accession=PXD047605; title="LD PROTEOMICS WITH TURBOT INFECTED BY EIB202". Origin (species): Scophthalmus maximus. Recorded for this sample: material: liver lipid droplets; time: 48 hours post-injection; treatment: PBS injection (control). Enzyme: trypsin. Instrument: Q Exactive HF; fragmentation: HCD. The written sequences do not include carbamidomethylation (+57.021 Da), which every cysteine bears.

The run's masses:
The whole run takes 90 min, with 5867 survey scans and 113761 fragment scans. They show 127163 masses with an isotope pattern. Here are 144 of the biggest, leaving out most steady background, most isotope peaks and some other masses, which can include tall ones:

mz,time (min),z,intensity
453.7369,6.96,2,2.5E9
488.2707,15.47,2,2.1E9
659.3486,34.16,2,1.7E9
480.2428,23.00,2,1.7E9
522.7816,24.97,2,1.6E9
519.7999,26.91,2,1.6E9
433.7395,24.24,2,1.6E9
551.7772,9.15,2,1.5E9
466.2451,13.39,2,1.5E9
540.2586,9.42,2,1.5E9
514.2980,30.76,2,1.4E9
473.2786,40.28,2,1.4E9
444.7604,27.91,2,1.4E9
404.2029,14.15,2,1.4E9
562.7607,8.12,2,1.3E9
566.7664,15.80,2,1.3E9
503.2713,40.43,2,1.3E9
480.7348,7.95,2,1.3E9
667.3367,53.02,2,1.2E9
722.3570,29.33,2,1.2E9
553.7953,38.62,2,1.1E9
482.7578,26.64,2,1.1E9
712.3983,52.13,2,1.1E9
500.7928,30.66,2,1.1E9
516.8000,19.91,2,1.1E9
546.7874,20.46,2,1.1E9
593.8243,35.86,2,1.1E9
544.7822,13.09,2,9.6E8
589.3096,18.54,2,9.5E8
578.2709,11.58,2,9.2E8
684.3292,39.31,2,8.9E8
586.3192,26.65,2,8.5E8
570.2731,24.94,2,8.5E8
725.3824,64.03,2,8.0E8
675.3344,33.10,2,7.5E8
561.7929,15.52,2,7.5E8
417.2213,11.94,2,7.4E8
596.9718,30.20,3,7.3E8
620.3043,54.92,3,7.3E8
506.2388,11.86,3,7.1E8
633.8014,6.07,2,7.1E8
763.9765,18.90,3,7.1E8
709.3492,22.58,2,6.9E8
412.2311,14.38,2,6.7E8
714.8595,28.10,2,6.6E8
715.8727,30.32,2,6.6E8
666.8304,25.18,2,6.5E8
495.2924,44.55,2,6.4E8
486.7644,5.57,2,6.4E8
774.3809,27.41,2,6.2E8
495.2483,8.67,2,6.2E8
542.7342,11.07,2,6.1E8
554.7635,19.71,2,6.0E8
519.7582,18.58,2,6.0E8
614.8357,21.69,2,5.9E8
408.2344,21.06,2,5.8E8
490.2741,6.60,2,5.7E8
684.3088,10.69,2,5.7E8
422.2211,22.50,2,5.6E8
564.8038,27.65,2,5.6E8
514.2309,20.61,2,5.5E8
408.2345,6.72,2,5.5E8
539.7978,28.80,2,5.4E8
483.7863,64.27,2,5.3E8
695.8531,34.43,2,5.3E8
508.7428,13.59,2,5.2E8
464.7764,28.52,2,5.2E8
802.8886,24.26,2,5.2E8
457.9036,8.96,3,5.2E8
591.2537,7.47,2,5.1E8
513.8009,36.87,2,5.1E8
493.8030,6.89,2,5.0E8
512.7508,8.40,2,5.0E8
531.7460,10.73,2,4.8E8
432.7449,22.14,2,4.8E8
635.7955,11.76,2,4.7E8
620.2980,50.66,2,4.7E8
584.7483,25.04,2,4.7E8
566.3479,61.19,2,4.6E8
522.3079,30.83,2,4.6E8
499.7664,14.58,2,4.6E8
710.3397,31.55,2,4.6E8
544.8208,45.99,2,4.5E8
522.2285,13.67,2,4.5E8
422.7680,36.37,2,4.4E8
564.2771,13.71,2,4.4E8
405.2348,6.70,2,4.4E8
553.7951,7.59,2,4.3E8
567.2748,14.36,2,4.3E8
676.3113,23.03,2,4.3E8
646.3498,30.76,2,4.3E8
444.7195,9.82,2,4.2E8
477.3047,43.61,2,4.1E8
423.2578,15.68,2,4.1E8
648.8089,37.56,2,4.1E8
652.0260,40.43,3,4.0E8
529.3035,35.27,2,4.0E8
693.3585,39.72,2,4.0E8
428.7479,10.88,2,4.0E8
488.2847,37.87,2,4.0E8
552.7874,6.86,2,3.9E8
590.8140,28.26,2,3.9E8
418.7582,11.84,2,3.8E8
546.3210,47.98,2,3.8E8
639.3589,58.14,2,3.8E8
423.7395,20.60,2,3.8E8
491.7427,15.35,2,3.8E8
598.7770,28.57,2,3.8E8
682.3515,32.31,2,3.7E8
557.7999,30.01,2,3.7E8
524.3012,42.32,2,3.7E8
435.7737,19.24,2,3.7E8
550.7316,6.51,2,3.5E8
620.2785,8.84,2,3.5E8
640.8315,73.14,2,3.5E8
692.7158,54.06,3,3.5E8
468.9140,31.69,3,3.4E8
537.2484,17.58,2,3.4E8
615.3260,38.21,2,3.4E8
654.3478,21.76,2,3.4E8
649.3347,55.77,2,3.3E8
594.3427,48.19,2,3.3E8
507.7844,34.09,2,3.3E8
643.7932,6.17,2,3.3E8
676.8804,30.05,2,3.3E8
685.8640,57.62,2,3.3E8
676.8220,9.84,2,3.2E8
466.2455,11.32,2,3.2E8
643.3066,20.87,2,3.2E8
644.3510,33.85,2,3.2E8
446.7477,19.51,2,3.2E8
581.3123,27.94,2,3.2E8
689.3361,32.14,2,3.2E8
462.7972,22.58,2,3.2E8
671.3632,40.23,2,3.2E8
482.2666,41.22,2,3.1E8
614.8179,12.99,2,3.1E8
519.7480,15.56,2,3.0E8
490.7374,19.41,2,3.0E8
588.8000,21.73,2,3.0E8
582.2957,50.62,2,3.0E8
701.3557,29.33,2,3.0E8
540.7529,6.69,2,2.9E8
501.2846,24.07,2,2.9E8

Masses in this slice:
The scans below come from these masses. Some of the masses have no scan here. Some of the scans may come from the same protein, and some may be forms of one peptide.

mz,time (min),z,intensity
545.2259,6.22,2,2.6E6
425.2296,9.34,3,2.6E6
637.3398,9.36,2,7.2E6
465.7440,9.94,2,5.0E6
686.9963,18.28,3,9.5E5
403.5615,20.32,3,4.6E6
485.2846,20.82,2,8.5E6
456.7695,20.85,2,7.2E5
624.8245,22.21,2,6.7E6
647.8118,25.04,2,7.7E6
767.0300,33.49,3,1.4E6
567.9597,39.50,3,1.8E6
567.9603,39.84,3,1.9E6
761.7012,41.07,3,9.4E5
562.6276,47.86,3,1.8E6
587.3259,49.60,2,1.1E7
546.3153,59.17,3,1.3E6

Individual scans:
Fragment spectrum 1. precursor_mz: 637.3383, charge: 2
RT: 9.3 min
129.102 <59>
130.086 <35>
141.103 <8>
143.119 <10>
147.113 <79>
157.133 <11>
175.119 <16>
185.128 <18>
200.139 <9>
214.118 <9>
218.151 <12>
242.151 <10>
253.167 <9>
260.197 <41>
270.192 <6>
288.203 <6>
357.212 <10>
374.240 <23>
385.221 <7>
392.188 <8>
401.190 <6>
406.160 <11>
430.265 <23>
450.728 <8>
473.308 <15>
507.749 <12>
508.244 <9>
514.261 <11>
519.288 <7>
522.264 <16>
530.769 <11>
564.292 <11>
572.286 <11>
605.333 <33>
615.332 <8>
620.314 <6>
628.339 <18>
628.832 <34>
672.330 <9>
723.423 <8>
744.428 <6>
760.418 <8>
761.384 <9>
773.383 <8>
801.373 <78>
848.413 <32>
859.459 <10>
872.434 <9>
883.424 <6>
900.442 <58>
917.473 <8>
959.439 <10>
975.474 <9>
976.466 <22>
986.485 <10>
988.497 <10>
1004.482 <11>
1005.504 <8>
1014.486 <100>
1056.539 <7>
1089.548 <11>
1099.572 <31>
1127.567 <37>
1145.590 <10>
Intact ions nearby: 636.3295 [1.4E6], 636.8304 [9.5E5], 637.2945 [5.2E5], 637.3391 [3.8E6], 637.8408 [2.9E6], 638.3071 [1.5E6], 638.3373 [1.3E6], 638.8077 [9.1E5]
Fragment matches:
1014.486  b9
147.113  y1
801.373  b7
129.102  y1-H2O
900.442  b8
260.197  y2
1127.567  b10
130.086  y1-NH3
628.832  p-NH3^2
1099.572  a10
374.240  y3
628.339  p-H2O^2
473.308  y4
507.749  b9^2
514.261  b4
564.292  b10^2
572.286  y10-NH3^2
1004.482  y9
986.485  y9-H2O
357.212  y3-NH3
214.118  internal-VN
672.330  b6
872.434  y8-NH3
253.167  b2-NH3
760.418  y7
450.728  b8^2
773.383  a7
392.188  b7-H2O^2
385.221  b3
401.190  b7^2
270.192  b2
883.424  b8-NH3
Best hit: LRDEGTEVNLK
Estimated probability: 99%

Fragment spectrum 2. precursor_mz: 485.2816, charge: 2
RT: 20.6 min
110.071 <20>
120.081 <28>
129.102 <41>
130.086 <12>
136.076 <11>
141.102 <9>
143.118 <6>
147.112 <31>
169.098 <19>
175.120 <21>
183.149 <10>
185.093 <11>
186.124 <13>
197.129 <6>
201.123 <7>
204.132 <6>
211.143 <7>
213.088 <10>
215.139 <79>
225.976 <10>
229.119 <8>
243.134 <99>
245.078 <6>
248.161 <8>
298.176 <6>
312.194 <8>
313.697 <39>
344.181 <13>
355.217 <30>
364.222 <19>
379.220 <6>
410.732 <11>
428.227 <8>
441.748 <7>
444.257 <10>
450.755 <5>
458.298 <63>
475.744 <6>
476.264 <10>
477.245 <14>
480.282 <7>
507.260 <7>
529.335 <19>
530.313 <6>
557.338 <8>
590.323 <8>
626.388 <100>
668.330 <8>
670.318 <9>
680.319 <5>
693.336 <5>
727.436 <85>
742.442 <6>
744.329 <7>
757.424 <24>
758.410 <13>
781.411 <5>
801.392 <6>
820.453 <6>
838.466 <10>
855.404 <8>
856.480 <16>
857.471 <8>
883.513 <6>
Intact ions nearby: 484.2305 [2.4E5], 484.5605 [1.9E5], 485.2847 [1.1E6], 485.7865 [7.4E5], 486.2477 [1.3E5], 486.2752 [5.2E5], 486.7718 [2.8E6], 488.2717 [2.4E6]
Fragment matches:
626.388  y6
243.134  b2
727.436  y7
215.139  a2
458.298  y4
129.102  y1-H2O
313.697  y6^2
147.112  y1
355.217  y7-H2O^2
364.222  y7^2
169.098  internal-PA
529.335  y5
856.480  y8
344.181  b3
130.086  y1-NH3
838.466  y8-H2O
183.149  internal-PL-CO
141.102  internal-PA-CO
312.194  internal-PLT
248.161  y2
211.143  internal-PL
480.282  internal-PAPLT
Best hit: LETPAPLTK
Estimated probability: 90%

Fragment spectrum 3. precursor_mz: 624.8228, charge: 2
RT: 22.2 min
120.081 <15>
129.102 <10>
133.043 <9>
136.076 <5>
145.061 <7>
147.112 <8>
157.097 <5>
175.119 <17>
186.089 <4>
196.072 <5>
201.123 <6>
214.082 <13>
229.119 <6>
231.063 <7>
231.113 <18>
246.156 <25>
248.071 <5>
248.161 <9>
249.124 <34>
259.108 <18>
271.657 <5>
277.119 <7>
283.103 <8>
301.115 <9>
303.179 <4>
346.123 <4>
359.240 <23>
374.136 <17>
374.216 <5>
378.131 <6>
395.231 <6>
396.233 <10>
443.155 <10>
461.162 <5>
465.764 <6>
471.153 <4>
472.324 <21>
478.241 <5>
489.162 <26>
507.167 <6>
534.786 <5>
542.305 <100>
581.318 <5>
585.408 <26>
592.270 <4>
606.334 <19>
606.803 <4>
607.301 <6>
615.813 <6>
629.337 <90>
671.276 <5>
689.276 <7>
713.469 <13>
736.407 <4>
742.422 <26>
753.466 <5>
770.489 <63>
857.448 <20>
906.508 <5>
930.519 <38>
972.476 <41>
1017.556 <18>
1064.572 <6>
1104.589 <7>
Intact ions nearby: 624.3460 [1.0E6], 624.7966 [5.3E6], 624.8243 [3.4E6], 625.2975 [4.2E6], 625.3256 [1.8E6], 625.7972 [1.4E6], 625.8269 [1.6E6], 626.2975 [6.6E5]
Fragment matches:
770.489  y7
930.519  y8
585.408  y5
246.156  y2
359.240  y3
472.324  y4
1017.556  y9
175.119  y1
713.469  y6
214.082  b3-H2O
301.115  b4-H2O
133.043  C(cam) immonium
1104.589  y10
145.061  b2
465.764  y8^2
615.813  p-H2O^2
753.466  y7-NH3
Best hit: GSSSCGQLLIAR
Estimated probability: 99%
Probably mixed in: EFDDLSPAAQR, 2+, precursor 624.80. Ions: b2 277.119, y2 303.179, y3 374.216, y5 542.305, y6 629.337, y7 742.422, y8 857.448, y9 972.476

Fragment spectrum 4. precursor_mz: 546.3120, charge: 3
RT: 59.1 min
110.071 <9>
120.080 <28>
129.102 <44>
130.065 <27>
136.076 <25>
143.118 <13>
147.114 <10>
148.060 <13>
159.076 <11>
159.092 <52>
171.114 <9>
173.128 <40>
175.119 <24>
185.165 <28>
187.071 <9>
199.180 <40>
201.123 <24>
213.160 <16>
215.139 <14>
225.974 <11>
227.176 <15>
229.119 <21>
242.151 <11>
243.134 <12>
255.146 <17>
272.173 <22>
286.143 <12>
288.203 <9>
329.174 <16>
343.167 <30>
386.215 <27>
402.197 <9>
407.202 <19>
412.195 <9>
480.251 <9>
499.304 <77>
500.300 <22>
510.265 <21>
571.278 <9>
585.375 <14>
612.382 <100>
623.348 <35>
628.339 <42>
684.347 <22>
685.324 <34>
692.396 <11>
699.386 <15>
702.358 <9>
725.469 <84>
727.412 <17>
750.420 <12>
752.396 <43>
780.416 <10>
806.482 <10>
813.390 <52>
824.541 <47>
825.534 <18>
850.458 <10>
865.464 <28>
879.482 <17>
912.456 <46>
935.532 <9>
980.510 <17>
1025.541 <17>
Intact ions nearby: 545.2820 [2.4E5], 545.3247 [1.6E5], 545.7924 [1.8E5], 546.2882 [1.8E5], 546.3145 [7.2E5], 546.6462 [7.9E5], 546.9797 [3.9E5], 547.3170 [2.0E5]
Fragment matches:
612.382  y5
725.469  y6
499.304  y4
159.092  W immonium
813.390  b7
824.541  y7
912.456  b8
199.180  internal-LL-CO
685.324  b6
343.167  b6^2
185.165  internal-VL-CO
386.215  y3
175.119  y1
272.173  y2
407.202  b7^2
1025.541  b9
255.146  y2-NH3
213.160  internal-VL
227.176  internal-LL
159.076  internal-GE-CO
402.197  b4
412.195  internal-PWQ
187.071  internal-GE
Best hit: KGESPWQVLLLNPR
Estimated probability: 99%

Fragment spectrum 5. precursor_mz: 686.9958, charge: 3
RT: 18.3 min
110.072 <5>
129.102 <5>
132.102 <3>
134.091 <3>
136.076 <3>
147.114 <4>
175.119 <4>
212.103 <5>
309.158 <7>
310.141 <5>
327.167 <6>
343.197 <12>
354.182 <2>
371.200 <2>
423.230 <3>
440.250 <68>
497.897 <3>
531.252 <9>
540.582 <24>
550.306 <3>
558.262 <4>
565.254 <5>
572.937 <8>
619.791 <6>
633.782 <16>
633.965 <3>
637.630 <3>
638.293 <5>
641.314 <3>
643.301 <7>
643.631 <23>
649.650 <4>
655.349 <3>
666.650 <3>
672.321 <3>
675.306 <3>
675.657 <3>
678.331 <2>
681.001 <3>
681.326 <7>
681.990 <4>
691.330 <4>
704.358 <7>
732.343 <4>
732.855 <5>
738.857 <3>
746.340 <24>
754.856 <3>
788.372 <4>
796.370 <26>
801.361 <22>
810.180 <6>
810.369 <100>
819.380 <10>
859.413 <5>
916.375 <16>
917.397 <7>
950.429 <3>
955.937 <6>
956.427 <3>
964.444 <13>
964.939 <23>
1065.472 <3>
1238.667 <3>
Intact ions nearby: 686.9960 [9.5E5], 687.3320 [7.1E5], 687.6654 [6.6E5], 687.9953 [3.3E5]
Fragment matches:
810.369  b13^2
440.250  y4
746.340  b12^2
964.939  b16^2 13C
801.361  b6
916.375  b7
633.782  b10^2
964.444  b16^2
343.197  y3
681.326  p-NH3^3
309.158  internal-PPN
955.937  b16-NH3^2
565.254  b9^2
110.072  H immonium
212.103  internal-PN
132.102  y1
678.331  y12-H2O^2
354.182  b3-NH3
371.200  b3
Best hit: VRDEWDN[+0.9840]GRHPQQPPNI
Estimated probability: 98%

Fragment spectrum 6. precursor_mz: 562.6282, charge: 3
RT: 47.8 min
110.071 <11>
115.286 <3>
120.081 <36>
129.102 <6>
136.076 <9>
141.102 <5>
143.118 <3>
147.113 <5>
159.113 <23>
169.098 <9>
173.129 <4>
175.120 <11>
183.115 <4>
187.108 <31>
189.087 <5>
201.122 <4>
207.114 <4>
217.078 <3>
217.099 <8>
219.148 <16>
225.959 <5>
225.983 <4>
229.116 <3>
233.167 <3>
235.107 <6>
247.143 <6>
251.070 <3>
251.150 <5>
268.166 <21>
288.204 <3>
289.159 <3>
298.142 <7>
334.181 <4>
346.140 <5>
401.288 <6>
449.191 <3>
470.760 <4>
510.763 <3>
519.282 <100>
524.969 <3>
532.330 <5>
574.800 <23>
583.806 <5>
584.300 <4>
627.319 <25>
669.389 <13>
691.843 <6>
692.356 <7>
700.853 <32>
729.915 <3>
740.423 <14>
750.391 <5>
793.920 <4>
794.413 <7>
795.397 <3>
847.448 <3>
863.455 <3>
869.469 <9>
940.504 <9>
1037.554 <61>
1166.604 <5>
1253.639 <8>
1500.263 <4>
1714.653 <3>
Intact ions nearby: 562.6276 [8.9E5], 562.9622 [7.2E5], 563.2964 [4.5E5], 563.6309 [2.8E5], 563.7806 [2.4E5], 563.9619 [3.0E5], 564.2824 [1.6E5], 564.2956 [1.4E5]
Fragment matches:
519.282  y9^2
1037.554  y9
120.081  F immonium
700.853  y12^2
187.108  b2
627.319  y11^2
159.113  a2
574.800  y10-H2O^2
268.166  b3-H2O
219.148  internal-VF-CO
740.423  y6
669.389  y5
110.071  H immonium
175.120  y1
940.504  y8
169.098  b2-H2O
869.469  y7
1253.639  y11
217.099  internal-FS-H2O
298.142  internal-EPA
691.843  y12-H2O^2
401.288  y3
235.107  internal-FS
247.143  internal-VF
532.330  y4
583.806  y10^2
1166.604  y10
750.391  y13^2
207.114  internal-FS-CO
470.760  y8^2
288.204  y2
510.763  y9-NH3^2
Best hit: VSVFSEPAEAHMLLR
Estimated probability: 99%

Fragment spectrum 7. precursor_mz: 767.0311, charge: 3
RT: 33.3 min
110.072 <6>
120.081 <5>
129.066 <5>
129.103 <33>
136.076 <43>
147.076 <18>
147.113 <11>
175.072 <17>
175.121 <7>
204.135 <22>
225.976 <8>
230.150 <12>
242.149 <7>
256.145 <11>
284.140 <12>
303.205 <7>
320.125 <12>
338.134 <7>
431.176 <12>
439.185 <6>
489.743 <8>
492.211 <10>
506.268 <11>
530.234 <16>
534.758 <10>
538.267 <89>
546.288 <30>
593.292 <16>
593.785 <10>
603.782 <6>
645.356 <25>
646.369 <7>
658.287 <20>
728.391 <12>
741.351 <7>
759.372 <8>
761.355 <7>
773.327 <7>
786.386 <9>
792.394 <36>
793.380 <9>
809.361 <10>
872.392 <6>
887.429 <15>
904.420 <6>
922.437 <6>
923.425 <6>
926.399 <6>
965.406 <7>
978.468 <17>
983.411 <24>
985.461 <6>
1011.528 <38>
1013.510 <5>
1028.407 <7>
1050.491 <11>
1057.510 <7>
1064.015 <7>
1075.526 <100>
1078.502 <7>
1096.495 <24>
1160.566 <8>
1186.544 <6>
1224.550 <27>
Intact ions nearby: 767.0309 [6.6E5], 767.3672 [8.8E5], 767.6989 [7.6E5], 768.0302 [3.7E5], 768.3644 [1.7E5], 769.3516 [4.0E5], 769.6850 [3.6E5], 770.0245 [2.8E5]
Fragment matches:
1075.526  y10
538.267  y10^2
136.076  Y immonium
1011.528  y10-CH4SO
792.394  y8
129.103  y1-H2O
546.288  y6
1224.550  b11
645.356  y7
983.411  b9
1096.495  b10
204.135  y2
658.287  internal-PM[+15.9949]DGLQ
147.076  a2
175.072  b2
978.468  y9
593.292  y11-H2O^2
230.150  internal-TK
320.125  b3-H2O
728.391  y8-CH4SO
431.176  internal-PWM[+15.9949]
284.140  b5^2
147.113  y1
506.268  y10-CH4SO^2
492.211  b9^2
593.785  y11-NH3^2
1160.566  b11-CH4SO
489.743  y9^2
761.355  p-NH3^3
965.406  b9-H2O
1078.502  b10-H2O
1057.510  y10-H2O
303.205  y3
242.149  internal-LQ
338.134  b3
922.437  y17-NH3^2
1186.544  y11-NH3
926.399  b8
603.782  b11-H2O^2
439.185  b4
Best hit: SSYTKPM[+15.9949]DGLQPWM[+15.9949]VGGEVGK
Estimated probability: 99%

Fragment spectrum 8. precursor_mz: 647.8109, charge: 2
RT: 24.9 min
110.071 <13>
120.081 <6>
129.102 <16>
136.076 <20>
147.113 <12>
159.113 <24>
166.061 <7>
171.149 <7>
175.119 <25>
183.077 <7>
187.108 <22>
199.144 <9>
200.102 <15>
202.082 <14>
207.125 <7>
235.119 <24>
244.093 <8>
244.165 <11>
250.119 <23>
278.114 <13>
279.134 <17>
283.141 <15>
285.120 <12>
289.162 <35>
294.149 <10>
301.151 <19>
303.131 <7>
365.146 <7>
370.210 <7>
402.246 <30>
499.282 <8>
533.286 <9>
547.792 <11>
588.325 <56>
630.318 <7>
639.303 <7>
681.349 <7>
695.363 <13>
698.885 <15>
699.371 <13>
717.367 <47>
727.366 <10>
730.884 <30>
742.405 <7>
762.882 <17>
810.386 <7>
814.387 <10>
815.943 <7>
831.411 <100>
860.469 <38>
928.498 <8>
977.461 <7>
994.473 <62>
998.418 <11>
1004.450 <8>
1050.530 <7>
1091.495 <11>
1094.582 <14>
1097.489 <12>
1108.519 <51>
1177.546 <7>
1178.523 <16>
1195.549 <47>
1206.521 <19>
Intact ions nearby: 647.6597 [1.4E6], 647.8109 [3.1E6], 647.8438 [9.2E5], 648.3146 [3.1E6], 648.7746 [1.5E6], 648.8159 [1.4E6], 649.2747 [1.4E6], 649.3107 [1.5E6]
Fragment matches:
831.411  y6
994.473  y7
588.325  y4
1108.519  y8
1195.549  y9
717.367  y5
289.162  y2
402.246  y3
175.119  y1
159.113  a2
250.119  internal-NY-CO
187.108  b2
136.076  Y immonium
301.151  b3
1178.523  y9-NH3
283.141  b3-H2O
202.082  internal-SN
278.114  internal-NY
1091.495  y8-NH3
814.387  y6-NH3
244.093  internal-NE
1177.546  y9-H2O
639.303  p-NH3^2
365.146  internal-SNY
Best hit: VSNYNEWINR
Estimated probability: 99%

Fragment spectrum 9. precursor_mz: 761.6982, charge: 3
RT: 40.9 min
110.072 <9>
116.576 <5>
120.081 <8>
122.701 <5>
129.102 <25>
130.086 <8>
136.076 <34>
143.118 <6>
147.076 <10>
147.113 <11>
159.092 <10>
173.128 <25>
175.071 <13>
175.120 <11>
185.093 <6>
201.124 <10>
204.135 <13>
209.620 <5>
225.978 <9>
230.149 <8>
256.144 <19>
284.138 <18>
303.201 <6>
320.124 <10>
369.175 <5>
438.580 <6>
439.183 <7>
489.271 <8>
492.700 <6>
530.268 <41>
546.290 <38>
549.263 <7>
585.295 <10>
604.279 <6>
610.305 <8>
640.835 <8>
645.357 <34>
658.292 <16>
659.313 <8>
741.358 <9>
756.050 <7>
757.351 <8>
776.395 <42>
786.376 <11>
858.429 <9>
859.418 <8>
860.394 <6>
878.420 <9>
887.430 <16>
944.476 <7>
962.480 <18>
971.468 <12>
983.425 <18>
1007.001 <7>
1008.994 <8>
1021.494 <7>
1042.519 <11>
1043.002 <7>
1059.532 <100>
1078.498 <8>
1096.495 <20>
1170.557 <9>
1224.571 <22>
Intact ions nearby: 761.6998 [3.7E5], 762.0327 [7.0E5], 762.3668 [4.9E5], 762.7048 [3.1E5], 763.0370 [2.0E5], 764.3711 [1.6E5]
Relative to scan 7, this peptide measures about 16.00 Da lighter. The peaks in common include that scan's b9, b10, b11, y1, y2, y3, y6 and y7. Shifted by that mass, divided by the ion's charge: that scan's y8 to 776.395, y9 to 962.480, y10 to 1059.532, y10^2 to 530.268.
Fragment matches:
1059.532  y10
776.395  y8
530.268  y10^2
546.290  y6
645.357  y7
136.076  Y immonium
129.102  y1-H2O
1224.571  b11
1096.495  b10
962.480  y9
284.138  b5^2
983.425  b9
658.292  internal-PM[+15.9949]DGLQ
175.071  b2
204.135  y2
1042.519  y10-NH3
147.113  y1
585.295  y11-H2O^2
147.076  a2
159.092  W immonium
320.124  b3-H2O
1170.557  y11-NH3
230.149  internal-TK
130.086  y1-NH3
1078.498  b10-H2O
489.271  y5
439.183  b4
944.476  y9-H2O
549.263  b5-H2O
604.279  b11-NH3^2
860.394  b15-H2O^2
303.201  y3
Best hit: SSYTKPM[+15.9949]DGLQPWMVGGEVGK
Estimated probability: 99%

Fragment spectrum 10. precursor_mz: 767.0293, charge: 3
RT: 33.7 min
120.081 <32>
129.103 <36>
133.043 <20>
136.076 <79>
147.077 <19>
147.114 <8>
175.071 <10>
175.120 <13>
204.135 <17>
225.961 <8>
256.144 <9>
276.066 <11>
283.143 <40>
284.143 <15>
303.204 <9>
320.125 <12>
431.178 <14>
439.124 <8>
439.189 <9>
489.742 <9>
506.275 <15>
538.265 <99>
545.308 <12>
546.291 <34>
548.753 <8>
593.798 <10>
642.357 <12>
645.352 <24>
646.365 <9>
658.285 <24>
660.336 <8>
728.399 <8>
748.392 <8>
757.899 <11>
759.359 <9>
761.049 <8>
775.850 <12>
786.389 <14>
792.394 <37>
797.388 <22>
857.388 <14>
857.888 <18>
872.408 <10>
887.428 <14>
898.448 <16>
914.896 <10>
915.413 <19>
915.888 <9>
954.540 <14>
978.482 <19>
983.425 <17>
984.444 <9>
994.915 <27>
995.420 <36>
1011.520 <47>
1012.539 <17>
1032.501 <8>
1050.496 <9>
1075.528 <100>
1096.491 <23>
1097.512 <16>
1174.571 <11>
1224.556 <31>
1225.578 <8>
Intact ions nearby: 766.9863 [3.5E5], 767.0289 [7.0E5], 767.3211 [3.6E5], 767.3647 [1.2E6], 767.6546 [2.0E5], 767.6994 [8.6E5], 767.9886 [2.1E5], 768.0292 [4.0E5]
Same precursor as scan 7 and at about the same time. Recurring here: that scan's y3, y6, y7, y8, y9, y9^2, y10 and y10^2.
Fragment matches:
1075.528  y10
538.265  y10^2
136.076  Y immonium
792.394  y8
129.103  y1-H2O
546.291  y6
1224.556  b11
645.352  y7
658.285  internal-PM[+15.9949]DGLQ
1096.491  b10
978.482  y9
147.077  a2
857.888  y16-H2O^2
983.425  b9
204.135  y2
1097.512  y20-H2O^2
284.143  b5^2
431.178  internal-PWM[+15.9949]
320.125  b3-H2O
175.071  b2
489.742  y9^2
303.204  y3
439.189  b4
548.753  b10^2
728.399  y8-CH4SO
1032.501  b10-CH4SO
147.114  y1
Best hit: SSYTKPM[+15.9949]DGLQPWM[+15.9949]VGGEVGK
Estimated probability: 99%

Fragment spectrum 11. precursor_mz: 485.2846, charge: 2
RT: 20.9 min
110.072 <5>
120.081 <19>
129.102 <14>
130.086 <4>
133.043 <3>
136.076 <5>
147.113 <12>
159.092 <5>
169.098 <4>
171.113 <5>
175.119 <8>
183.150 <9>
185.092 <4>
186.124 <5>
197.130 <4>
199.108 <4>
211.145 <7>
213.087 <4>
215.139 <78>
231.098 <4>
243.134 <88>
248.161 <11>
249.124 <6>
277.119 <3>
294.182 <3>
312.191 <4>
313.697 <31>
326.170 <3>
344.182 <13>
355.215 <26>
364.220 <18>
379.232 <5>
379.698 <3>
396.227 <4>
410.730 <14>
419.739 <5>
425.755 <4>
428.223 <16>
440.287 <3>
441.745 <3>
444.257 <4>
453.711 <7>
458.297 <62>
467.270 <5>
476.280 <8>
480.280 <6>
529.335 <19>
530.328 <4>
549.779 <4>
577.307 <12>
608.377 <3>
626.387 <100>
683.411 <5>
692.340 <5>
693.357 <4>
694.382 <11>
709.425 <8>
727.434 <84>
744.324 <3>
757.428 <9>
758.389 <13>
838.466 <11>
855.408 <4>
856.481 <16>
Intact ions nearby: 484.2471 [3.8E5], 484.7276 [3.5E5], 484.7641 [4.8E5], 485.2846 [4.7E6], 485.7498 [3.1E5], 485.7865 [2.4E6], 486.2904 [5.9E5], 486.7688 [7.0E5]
The same precursor as scan 2 and at about the same time. Shared peaks include that scan's y2, y4, y5, y6, y6^2, y7, y7^2 and y8.
Fragment matches:
626.387  y6
243.134  b2
727.434  y7
215.139  a2
458.297  y4
313.697  y6^2
355.215  y7-H2O^2
529.335  y5
364.220  y7^2
856.481  y8
129.102  y1-H2O
344.182  b3
147.113  y1
248.161  y2
838.466  y8-H2O
183.150  internal-PL-CO
476.280  p-H2O^2
709.425  y7-H2O
211.145  internal-PL
480.280  internal-PAPLT
171.113  internal-TP-CO
379.232  internal-PAPL
419.739  y8-H2O^2
312.191  internal-PLT
130.086  y1-NH3
169.098  internal-PA
213.087  internal-ET-H2O
231.098  internal-ET
199.108  internal-TP
440.287  y4-H2O
294.182  internal-PLT-H2O
608.377  y6-H2O
326.170  b3-H2O
Best hit: LETPAPLTK
Estimated probability: 99%

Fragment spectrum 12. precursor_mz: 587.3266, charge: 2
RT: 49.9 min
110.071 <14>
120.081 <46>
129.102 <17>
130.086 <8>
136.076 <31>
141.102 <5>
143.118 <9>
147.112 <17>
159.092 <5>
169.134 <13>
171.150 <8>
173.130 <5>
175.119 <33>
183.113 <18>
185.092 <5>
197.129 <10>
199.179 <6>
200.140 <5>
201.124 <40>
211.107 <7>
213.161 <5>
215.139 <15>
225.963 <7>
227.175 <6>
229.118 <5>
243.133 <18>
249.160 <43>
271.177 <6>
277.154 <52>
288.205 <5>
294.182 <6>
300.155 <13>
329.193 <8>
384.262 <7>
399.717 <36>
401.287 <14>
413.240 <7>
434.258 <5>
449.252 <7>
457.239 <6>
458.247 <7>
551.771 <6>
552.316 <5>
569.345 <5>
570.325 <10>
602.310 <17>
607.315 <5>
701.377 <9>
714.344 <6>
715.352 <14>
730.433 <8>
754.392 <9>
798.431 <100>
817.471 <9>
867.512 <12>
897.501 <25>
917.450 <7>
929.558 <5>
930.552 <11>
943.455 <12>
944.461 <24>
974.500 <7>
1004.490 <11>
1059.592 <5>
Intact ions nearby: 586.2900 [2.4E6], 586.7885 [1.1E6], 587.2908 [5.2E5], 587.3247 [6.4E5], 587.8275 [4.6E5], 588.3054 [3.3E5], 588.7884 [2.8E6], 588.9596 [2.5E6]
Fragment matches:
798.431  y7
277.154  b2
249.160  a2
399.717  y7^2
175.119  y1
136.076  Y immonium
897.501  y8
602.310  y5
169.134  internal-VP-CO
197.129  internal-VP
701.377  y6
329.193  y3
449.252  y8^2
213.161  internal-IV
Best hit: YIVPVCLPGR
Estimated probability: 99%

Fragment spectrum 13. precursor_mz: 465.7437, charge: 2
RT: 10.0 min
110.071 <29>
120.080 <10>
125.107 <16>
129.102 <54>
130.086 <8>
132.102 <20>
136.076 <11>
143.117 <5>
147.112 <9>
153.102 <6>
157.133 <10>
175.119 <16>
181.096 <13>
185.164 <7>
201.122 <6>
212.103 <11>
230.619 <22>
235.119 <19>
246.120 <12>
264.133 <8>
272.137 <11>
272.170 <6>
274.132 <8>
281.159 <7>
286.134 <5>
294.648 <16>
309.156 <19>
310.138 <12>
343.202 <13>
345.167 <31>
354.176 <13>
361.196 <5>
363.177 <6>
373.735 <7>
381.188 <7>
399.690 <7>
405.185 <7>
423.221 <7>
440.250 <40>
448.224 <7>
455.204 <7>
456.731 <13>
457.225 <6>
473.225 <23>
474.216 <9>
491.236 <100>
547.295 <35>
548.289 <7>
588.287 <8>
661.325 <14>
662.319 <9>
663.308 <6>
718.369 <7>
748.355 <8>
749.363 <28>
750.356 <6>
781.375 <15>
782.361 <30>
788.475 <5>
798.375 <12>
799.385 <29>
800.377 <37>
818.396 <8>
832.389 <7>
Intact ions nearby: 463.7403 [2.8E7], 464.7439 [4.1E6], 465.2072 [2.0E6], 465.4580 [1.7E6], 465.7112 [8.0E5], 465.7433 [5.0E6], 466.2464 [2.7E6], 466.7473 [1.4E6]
Relative to scan 5, this peptide measures about 1128.49 Da lighter. The peaks in common include that scan's y1, y3 and y4. Shifted by that mass, divided by the ion's charge: scan 5's b13^2 to 246.120 (b4^2 here).
Fragment matches:
491.236  b4
440.250  y4
345.167  b3-H2O
782.361  b7-NH3
799.385  b7
110.071  H immonium
473.225  b4-H2O
132.102  y1
309.156  internal-PPN
235.119  b2
294.648  b5^2
781.375  b7-H2O
354.176  internal-PQQ
343.202  y3
246.120  b4^2
212.103  internal-PN
588.287  b5
423.221  y4-NH3
363.177  b3
457.225  p-NH3^2
286.134  b5-NH3^2
Best hit: HPQQPPNI
Estimated probability: 99%

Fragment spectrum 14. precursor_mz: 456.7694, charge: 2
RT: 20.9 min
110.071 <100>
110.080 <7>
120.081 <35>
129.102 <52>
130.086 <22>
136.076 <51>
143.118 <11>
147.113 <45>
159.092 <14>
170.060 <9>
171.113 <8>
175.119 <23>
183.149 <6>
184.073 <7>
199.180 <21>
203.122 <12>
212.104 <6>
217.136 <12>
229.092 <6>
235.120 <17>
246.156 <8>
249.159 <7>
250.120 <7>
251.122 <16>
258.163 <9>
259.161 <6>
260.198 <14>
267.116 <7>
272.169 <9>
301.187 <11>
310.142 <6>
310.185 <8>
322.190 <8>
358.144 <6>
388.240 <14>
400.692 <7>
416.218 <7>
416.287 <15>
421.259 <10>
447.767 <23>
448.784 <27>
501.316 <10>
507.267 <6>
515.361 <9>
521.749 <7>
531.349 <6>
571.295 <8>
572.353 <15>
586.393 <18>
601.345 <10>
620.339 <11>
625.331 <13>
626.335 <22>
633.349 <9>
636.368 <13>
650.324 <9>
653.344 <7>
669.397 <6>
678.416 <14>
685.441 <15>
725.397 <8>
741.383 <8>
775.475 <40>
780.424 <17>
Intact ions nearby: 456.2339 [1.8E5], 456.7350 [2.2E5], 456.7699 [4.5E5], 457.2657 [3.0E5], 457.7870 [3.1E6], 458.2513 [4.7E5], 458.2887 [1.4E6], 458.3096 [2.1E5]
Fragment matches:
110.071  H immonium
129.102  y1-H2O
147.113  y1
775.475  y7
120.081  F immonium
447.767  p-H2O^2
130.086  y1-NH3
235.120  b2
388.240  y7^2
678.416  y6
260.198  y2
653.344  b6
531.349  y5
Best hit: HPFLTGLK
Estimated probability: 99%

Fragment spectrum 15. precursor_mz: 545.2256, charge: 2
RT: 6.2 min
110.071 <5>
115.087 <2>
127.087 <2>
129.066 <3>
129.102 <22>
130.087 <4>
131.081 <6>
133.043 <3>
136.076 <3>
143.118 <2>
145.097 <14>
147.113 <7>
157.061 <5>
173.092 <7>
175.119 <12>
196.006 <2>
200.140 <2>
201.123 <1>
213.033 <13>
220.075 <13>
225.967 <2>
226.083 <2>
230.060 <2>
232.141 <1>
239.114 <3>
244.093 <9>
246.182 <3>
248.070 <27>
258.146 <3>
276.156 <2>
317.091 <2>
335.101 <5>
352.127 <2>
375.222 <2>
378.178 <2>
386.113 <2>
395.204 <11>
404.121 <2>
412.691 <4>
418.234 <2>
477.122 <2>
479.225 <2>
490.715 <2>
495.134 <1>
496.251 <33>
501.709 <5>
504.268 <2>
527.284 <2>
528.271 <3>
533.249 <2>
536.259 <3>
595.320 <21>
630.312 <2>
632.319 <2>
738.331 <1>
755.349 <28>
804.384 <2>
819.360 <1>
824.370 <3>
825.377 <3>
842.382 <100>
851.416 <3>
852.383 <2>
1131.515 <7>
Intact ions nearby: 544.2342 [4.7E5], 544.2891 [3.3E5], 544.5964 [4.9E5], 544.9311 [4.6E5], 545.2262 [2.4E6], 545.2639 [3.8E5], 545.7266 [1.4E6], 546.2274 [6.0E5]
Fragment matches:
842.382  y7
496.251  y4
755.349  y6
248.070  b2
595.320  y5
220.075  a2
175.119  y1
395.204  y3
501.709  y8^2
335.101  b3
412.691  y7-H2O^2
133.043  C(cam) immonium
136.076  Y immonium
258.146  internal-VTG
825.377  y7-H2O 13C
824.370  y7-H2O
479.225  y4-NH3
477.122  b4-H2O
317.091  b3-H2O
378.178  y6^2
230.060  b2-H2O
495.134  b4
201.123  internal-VT
738.331  y6-NH3
Best hit: SCSCVTGYR
Estimated probability: 99%

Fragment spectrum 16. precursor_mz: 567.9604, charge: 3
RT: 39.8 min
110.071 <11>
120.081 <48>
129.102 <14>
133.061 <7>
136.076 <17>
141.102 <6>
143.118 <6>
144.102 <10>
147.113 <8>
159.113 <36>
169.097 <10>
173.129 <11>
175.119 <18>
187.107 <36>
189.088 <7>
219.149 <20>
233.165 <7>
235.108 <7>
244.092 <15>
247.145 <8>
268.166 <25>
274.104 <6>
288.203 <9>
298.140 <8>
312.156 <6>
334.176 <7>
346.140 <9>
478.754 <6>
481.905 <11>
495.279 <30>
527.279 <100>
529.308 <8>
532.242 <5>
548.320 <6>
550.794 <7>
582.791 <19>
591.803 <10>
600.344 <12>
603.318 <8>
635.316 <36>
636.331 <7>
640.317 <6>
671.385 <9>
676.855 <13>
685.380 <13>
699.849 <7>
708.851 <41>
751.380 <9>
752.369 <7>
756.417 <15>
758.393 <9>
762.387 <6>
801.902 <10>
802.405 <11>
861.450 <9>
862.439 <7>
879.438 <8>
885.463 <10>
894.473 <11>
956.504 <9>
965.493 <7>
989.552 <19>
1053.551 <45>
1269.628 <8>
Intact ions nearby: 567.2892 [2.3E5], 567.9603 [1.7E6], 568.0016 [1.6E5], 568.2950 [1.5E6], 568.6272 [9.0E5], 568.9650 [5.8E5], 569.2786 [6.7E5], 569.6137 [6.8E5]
Compared with scan 6, this peptide measures about 16.00 Da heavier. Recurring here: that scan's b2, y1 and y2. Moved by the same mass: scan 6's y4 to 548.320, y5 to 685.380, y6 to 756.417, y7 to 885.463, y8 to 956.504.
Fragment matches:
527.279  y9^2
120.081  F immonium
1053.551  y9
708.851  y12^2
187.107  b2
159.113  a2
635.316  y11^2
495.279  y9-CH4SO^2
268.166  b3-H2O
219.149  internal-VF-CO
989.552  y9-CH4SO
582.791  y10-H2O^2
175.119  y1
756.417  y6
685.380  y5
676.855  y12-CH4SO^2
802.405  y14^2 13C
110.071  H immonium
801.902  y14^2
169.097  b2-H2O
591.803  y10^2
885.463  y7
758.393  y13^2
288.203  y2
956.504  y8
1269.628  y11
603.318  y11-CH4SO^2
247.145  internal-VF
298.140  internal-EPA
699.849  y12-H2O^2
235.108  internal-FS
334.176  internal-SVF
478.754  y8^2
548.320  y4
Best hit: VSVFSEPAEAHM[+15.9949]LLR
Estimated probability: 99%

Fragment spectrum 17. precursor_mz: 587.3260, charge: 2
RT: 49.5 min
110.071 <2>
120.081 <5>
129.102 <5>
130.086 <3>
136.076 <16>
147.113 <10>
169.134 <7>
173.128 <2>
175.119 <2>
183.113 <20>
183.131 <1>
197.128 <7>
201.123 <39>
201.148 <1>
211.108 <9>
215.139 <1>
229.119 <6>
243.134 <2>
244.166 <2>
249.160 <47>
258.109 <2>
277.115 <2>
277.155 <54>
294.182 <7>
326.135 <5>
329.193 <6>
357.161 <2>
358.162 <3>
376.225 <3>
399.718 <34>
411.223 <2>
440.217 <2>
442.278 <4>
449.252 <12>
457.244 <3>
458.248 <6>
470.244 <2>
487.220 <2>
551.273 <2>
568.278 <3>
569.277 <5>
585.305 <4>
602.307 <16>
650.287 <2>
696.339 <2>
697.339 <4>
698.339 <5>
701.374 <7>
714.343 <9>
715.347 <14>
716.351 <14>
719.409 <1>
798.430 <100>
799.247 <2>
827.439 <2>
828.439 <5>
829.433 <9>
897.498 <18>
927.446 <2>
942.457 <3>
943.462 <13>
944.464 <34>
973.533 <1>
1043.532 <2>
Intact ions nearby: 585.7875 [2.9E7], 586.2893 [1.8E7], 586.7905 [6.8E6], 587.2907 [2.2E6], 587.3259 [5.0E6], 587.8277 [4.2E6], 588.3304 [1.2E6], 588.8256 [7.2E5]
The same precursor as scan 12 and at about the same time. The peaks in common include that scan's y1, y3, y5, y6, y7, y7^2, y8 and y8^2.
Fragment matches:
798.430  y7
277.155  b2
249.160  a2
399.718  y7^2
897.498  y8
136.076  Y immonium
602.307  y5
449.252  y8^2
701.374  y6
169.134  internal-VP-CO
197.128  internal-VP
329.193  y3
442.278  y4
376.225  b3
470.244  internal-PVCL
175.119  y1
357.161  internal-PVC
Best hit: YIVPVCLPGR
Estimated probability: 99%
Probably mixed in: EVDLEQYFK, 2+, precursor 585.79. Ions: y1 147.113, b2 229.119, y2 294.182, y3 457.244, y4 585.305, y5 714.343, y7 942.457

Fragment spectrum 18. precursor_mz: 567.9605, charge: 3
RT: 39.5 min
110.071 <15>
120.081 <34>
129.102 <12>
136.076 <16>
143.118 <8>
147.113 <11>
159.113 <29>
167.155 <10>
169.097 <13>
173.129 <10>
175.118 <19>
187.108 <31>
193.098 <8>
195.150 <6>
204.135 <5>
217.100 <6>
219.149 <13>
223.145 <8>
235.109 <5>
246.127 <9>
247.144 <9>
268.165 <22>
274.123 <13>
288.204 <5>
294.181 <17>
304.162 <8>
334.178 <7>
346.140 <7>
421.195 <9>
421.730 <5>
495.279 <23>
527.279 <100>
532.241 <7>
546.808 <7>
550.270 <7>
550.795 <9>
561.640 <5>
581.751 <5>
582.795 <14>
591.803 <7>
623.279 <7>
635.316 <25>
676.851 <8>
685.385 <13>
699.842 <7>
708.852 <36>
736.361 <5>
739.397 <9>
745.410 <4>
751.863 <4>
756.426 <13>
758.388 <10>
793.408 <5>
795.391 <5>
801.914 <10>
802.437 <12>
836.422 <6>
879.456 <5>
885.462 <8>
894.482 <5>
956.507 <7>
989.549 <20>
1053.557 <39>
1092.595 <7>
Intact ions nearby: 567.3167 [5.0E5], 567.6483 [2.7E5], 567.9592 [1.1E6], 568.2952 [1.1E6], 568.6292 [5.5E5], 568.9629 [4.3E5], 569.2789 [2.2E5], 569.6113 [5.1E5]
Same precursor as scan 16 and at about the same time. Recurring here: scan 16's y8, y9, y9^2, y10^2, y11^2, y12^2, y13^2 and y14^2.
Fragment matches:
527.279  y9^2
1053.557  y9
708.852  y12^2
120.081  F immonium
187.108  b2
159.113  a2
635.316  y11^2
495.279  y9-CH4SO^2
268.165  b3-H2O
175.118  y1
110.071  H immonium
582.795  y10-H2O^2
756.426  y6
685.385  y5
169.097  b2-H2O
219.149  internal-VF-CO
801.914  y14^2
758.388  y13^2
247.144  internal-VF
739.397  y6-NH3
885.462  y7
676.851  y12-CH4SO^2
956.507  y8
591.803  y10^2
334.178  internal-SVF
699.842  y12-H2O^2
217.100  internal-FS-H2O
288.204  y2
235.109  internal-FS
Best hit: VSVFSEPAEAHM[+15.9949]LLR
Estimated probability: 98%

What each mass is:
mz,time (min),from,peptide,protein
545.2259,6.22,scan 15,SCSCVTGYR,proca
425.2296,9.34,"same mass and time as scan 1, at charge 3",LRDEGTEVNLK,proca
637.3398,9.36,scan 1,LRDEGTEVNLK,proca
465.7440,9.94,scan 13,HPQQPPNI,proca
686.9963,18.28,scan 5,VRDEWDN[+0.9840]GRHPQQPPNI,proca
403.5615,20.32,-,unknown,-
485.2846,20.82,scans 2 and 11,LETPAPLTK,proca
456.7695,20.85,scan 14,HPFLTGLK,RAC-alpha serine/threonine-protein kinase (A0A2U9CJ86)
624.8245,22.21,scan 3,GSSSCGQLLIAR,proca
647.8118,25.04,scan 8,VSNYNEWINR,proca
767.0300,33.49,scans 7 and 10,SSYTKPM[+15.9949]DGLQPWM[+15.9949]VGGEVGK,proca
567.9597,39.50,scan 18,VSVFSEPAEAHM[+15.9949]LLR,proca
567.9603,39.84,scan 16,VSVFSEPAEAHM[+15.9949]LLR,proca
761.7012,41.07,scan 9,SSYTKPM[+15.9949]DGLQPWMVGGEVGK,proca
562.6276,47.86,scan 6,VSVFSEPAEAHMLLR,proca
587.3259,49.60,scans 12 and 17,YIVPVCLPGR,proca
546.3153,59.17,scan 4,KGESPWQVLLLNPR,proca

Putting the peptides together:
- Scans 1, 2, 3, 4, 5, 6, 7, 8, 9, 10, 11, 12, 13, 15, 16, 17 and 18: 11 peptides of Vitamin K-dependent protein C (proca, A0A8D3D1Q5). These scans cover residues 22-36, 149-157, 169-215, 253-263, 288-306 and 417-443 of its 443 residues.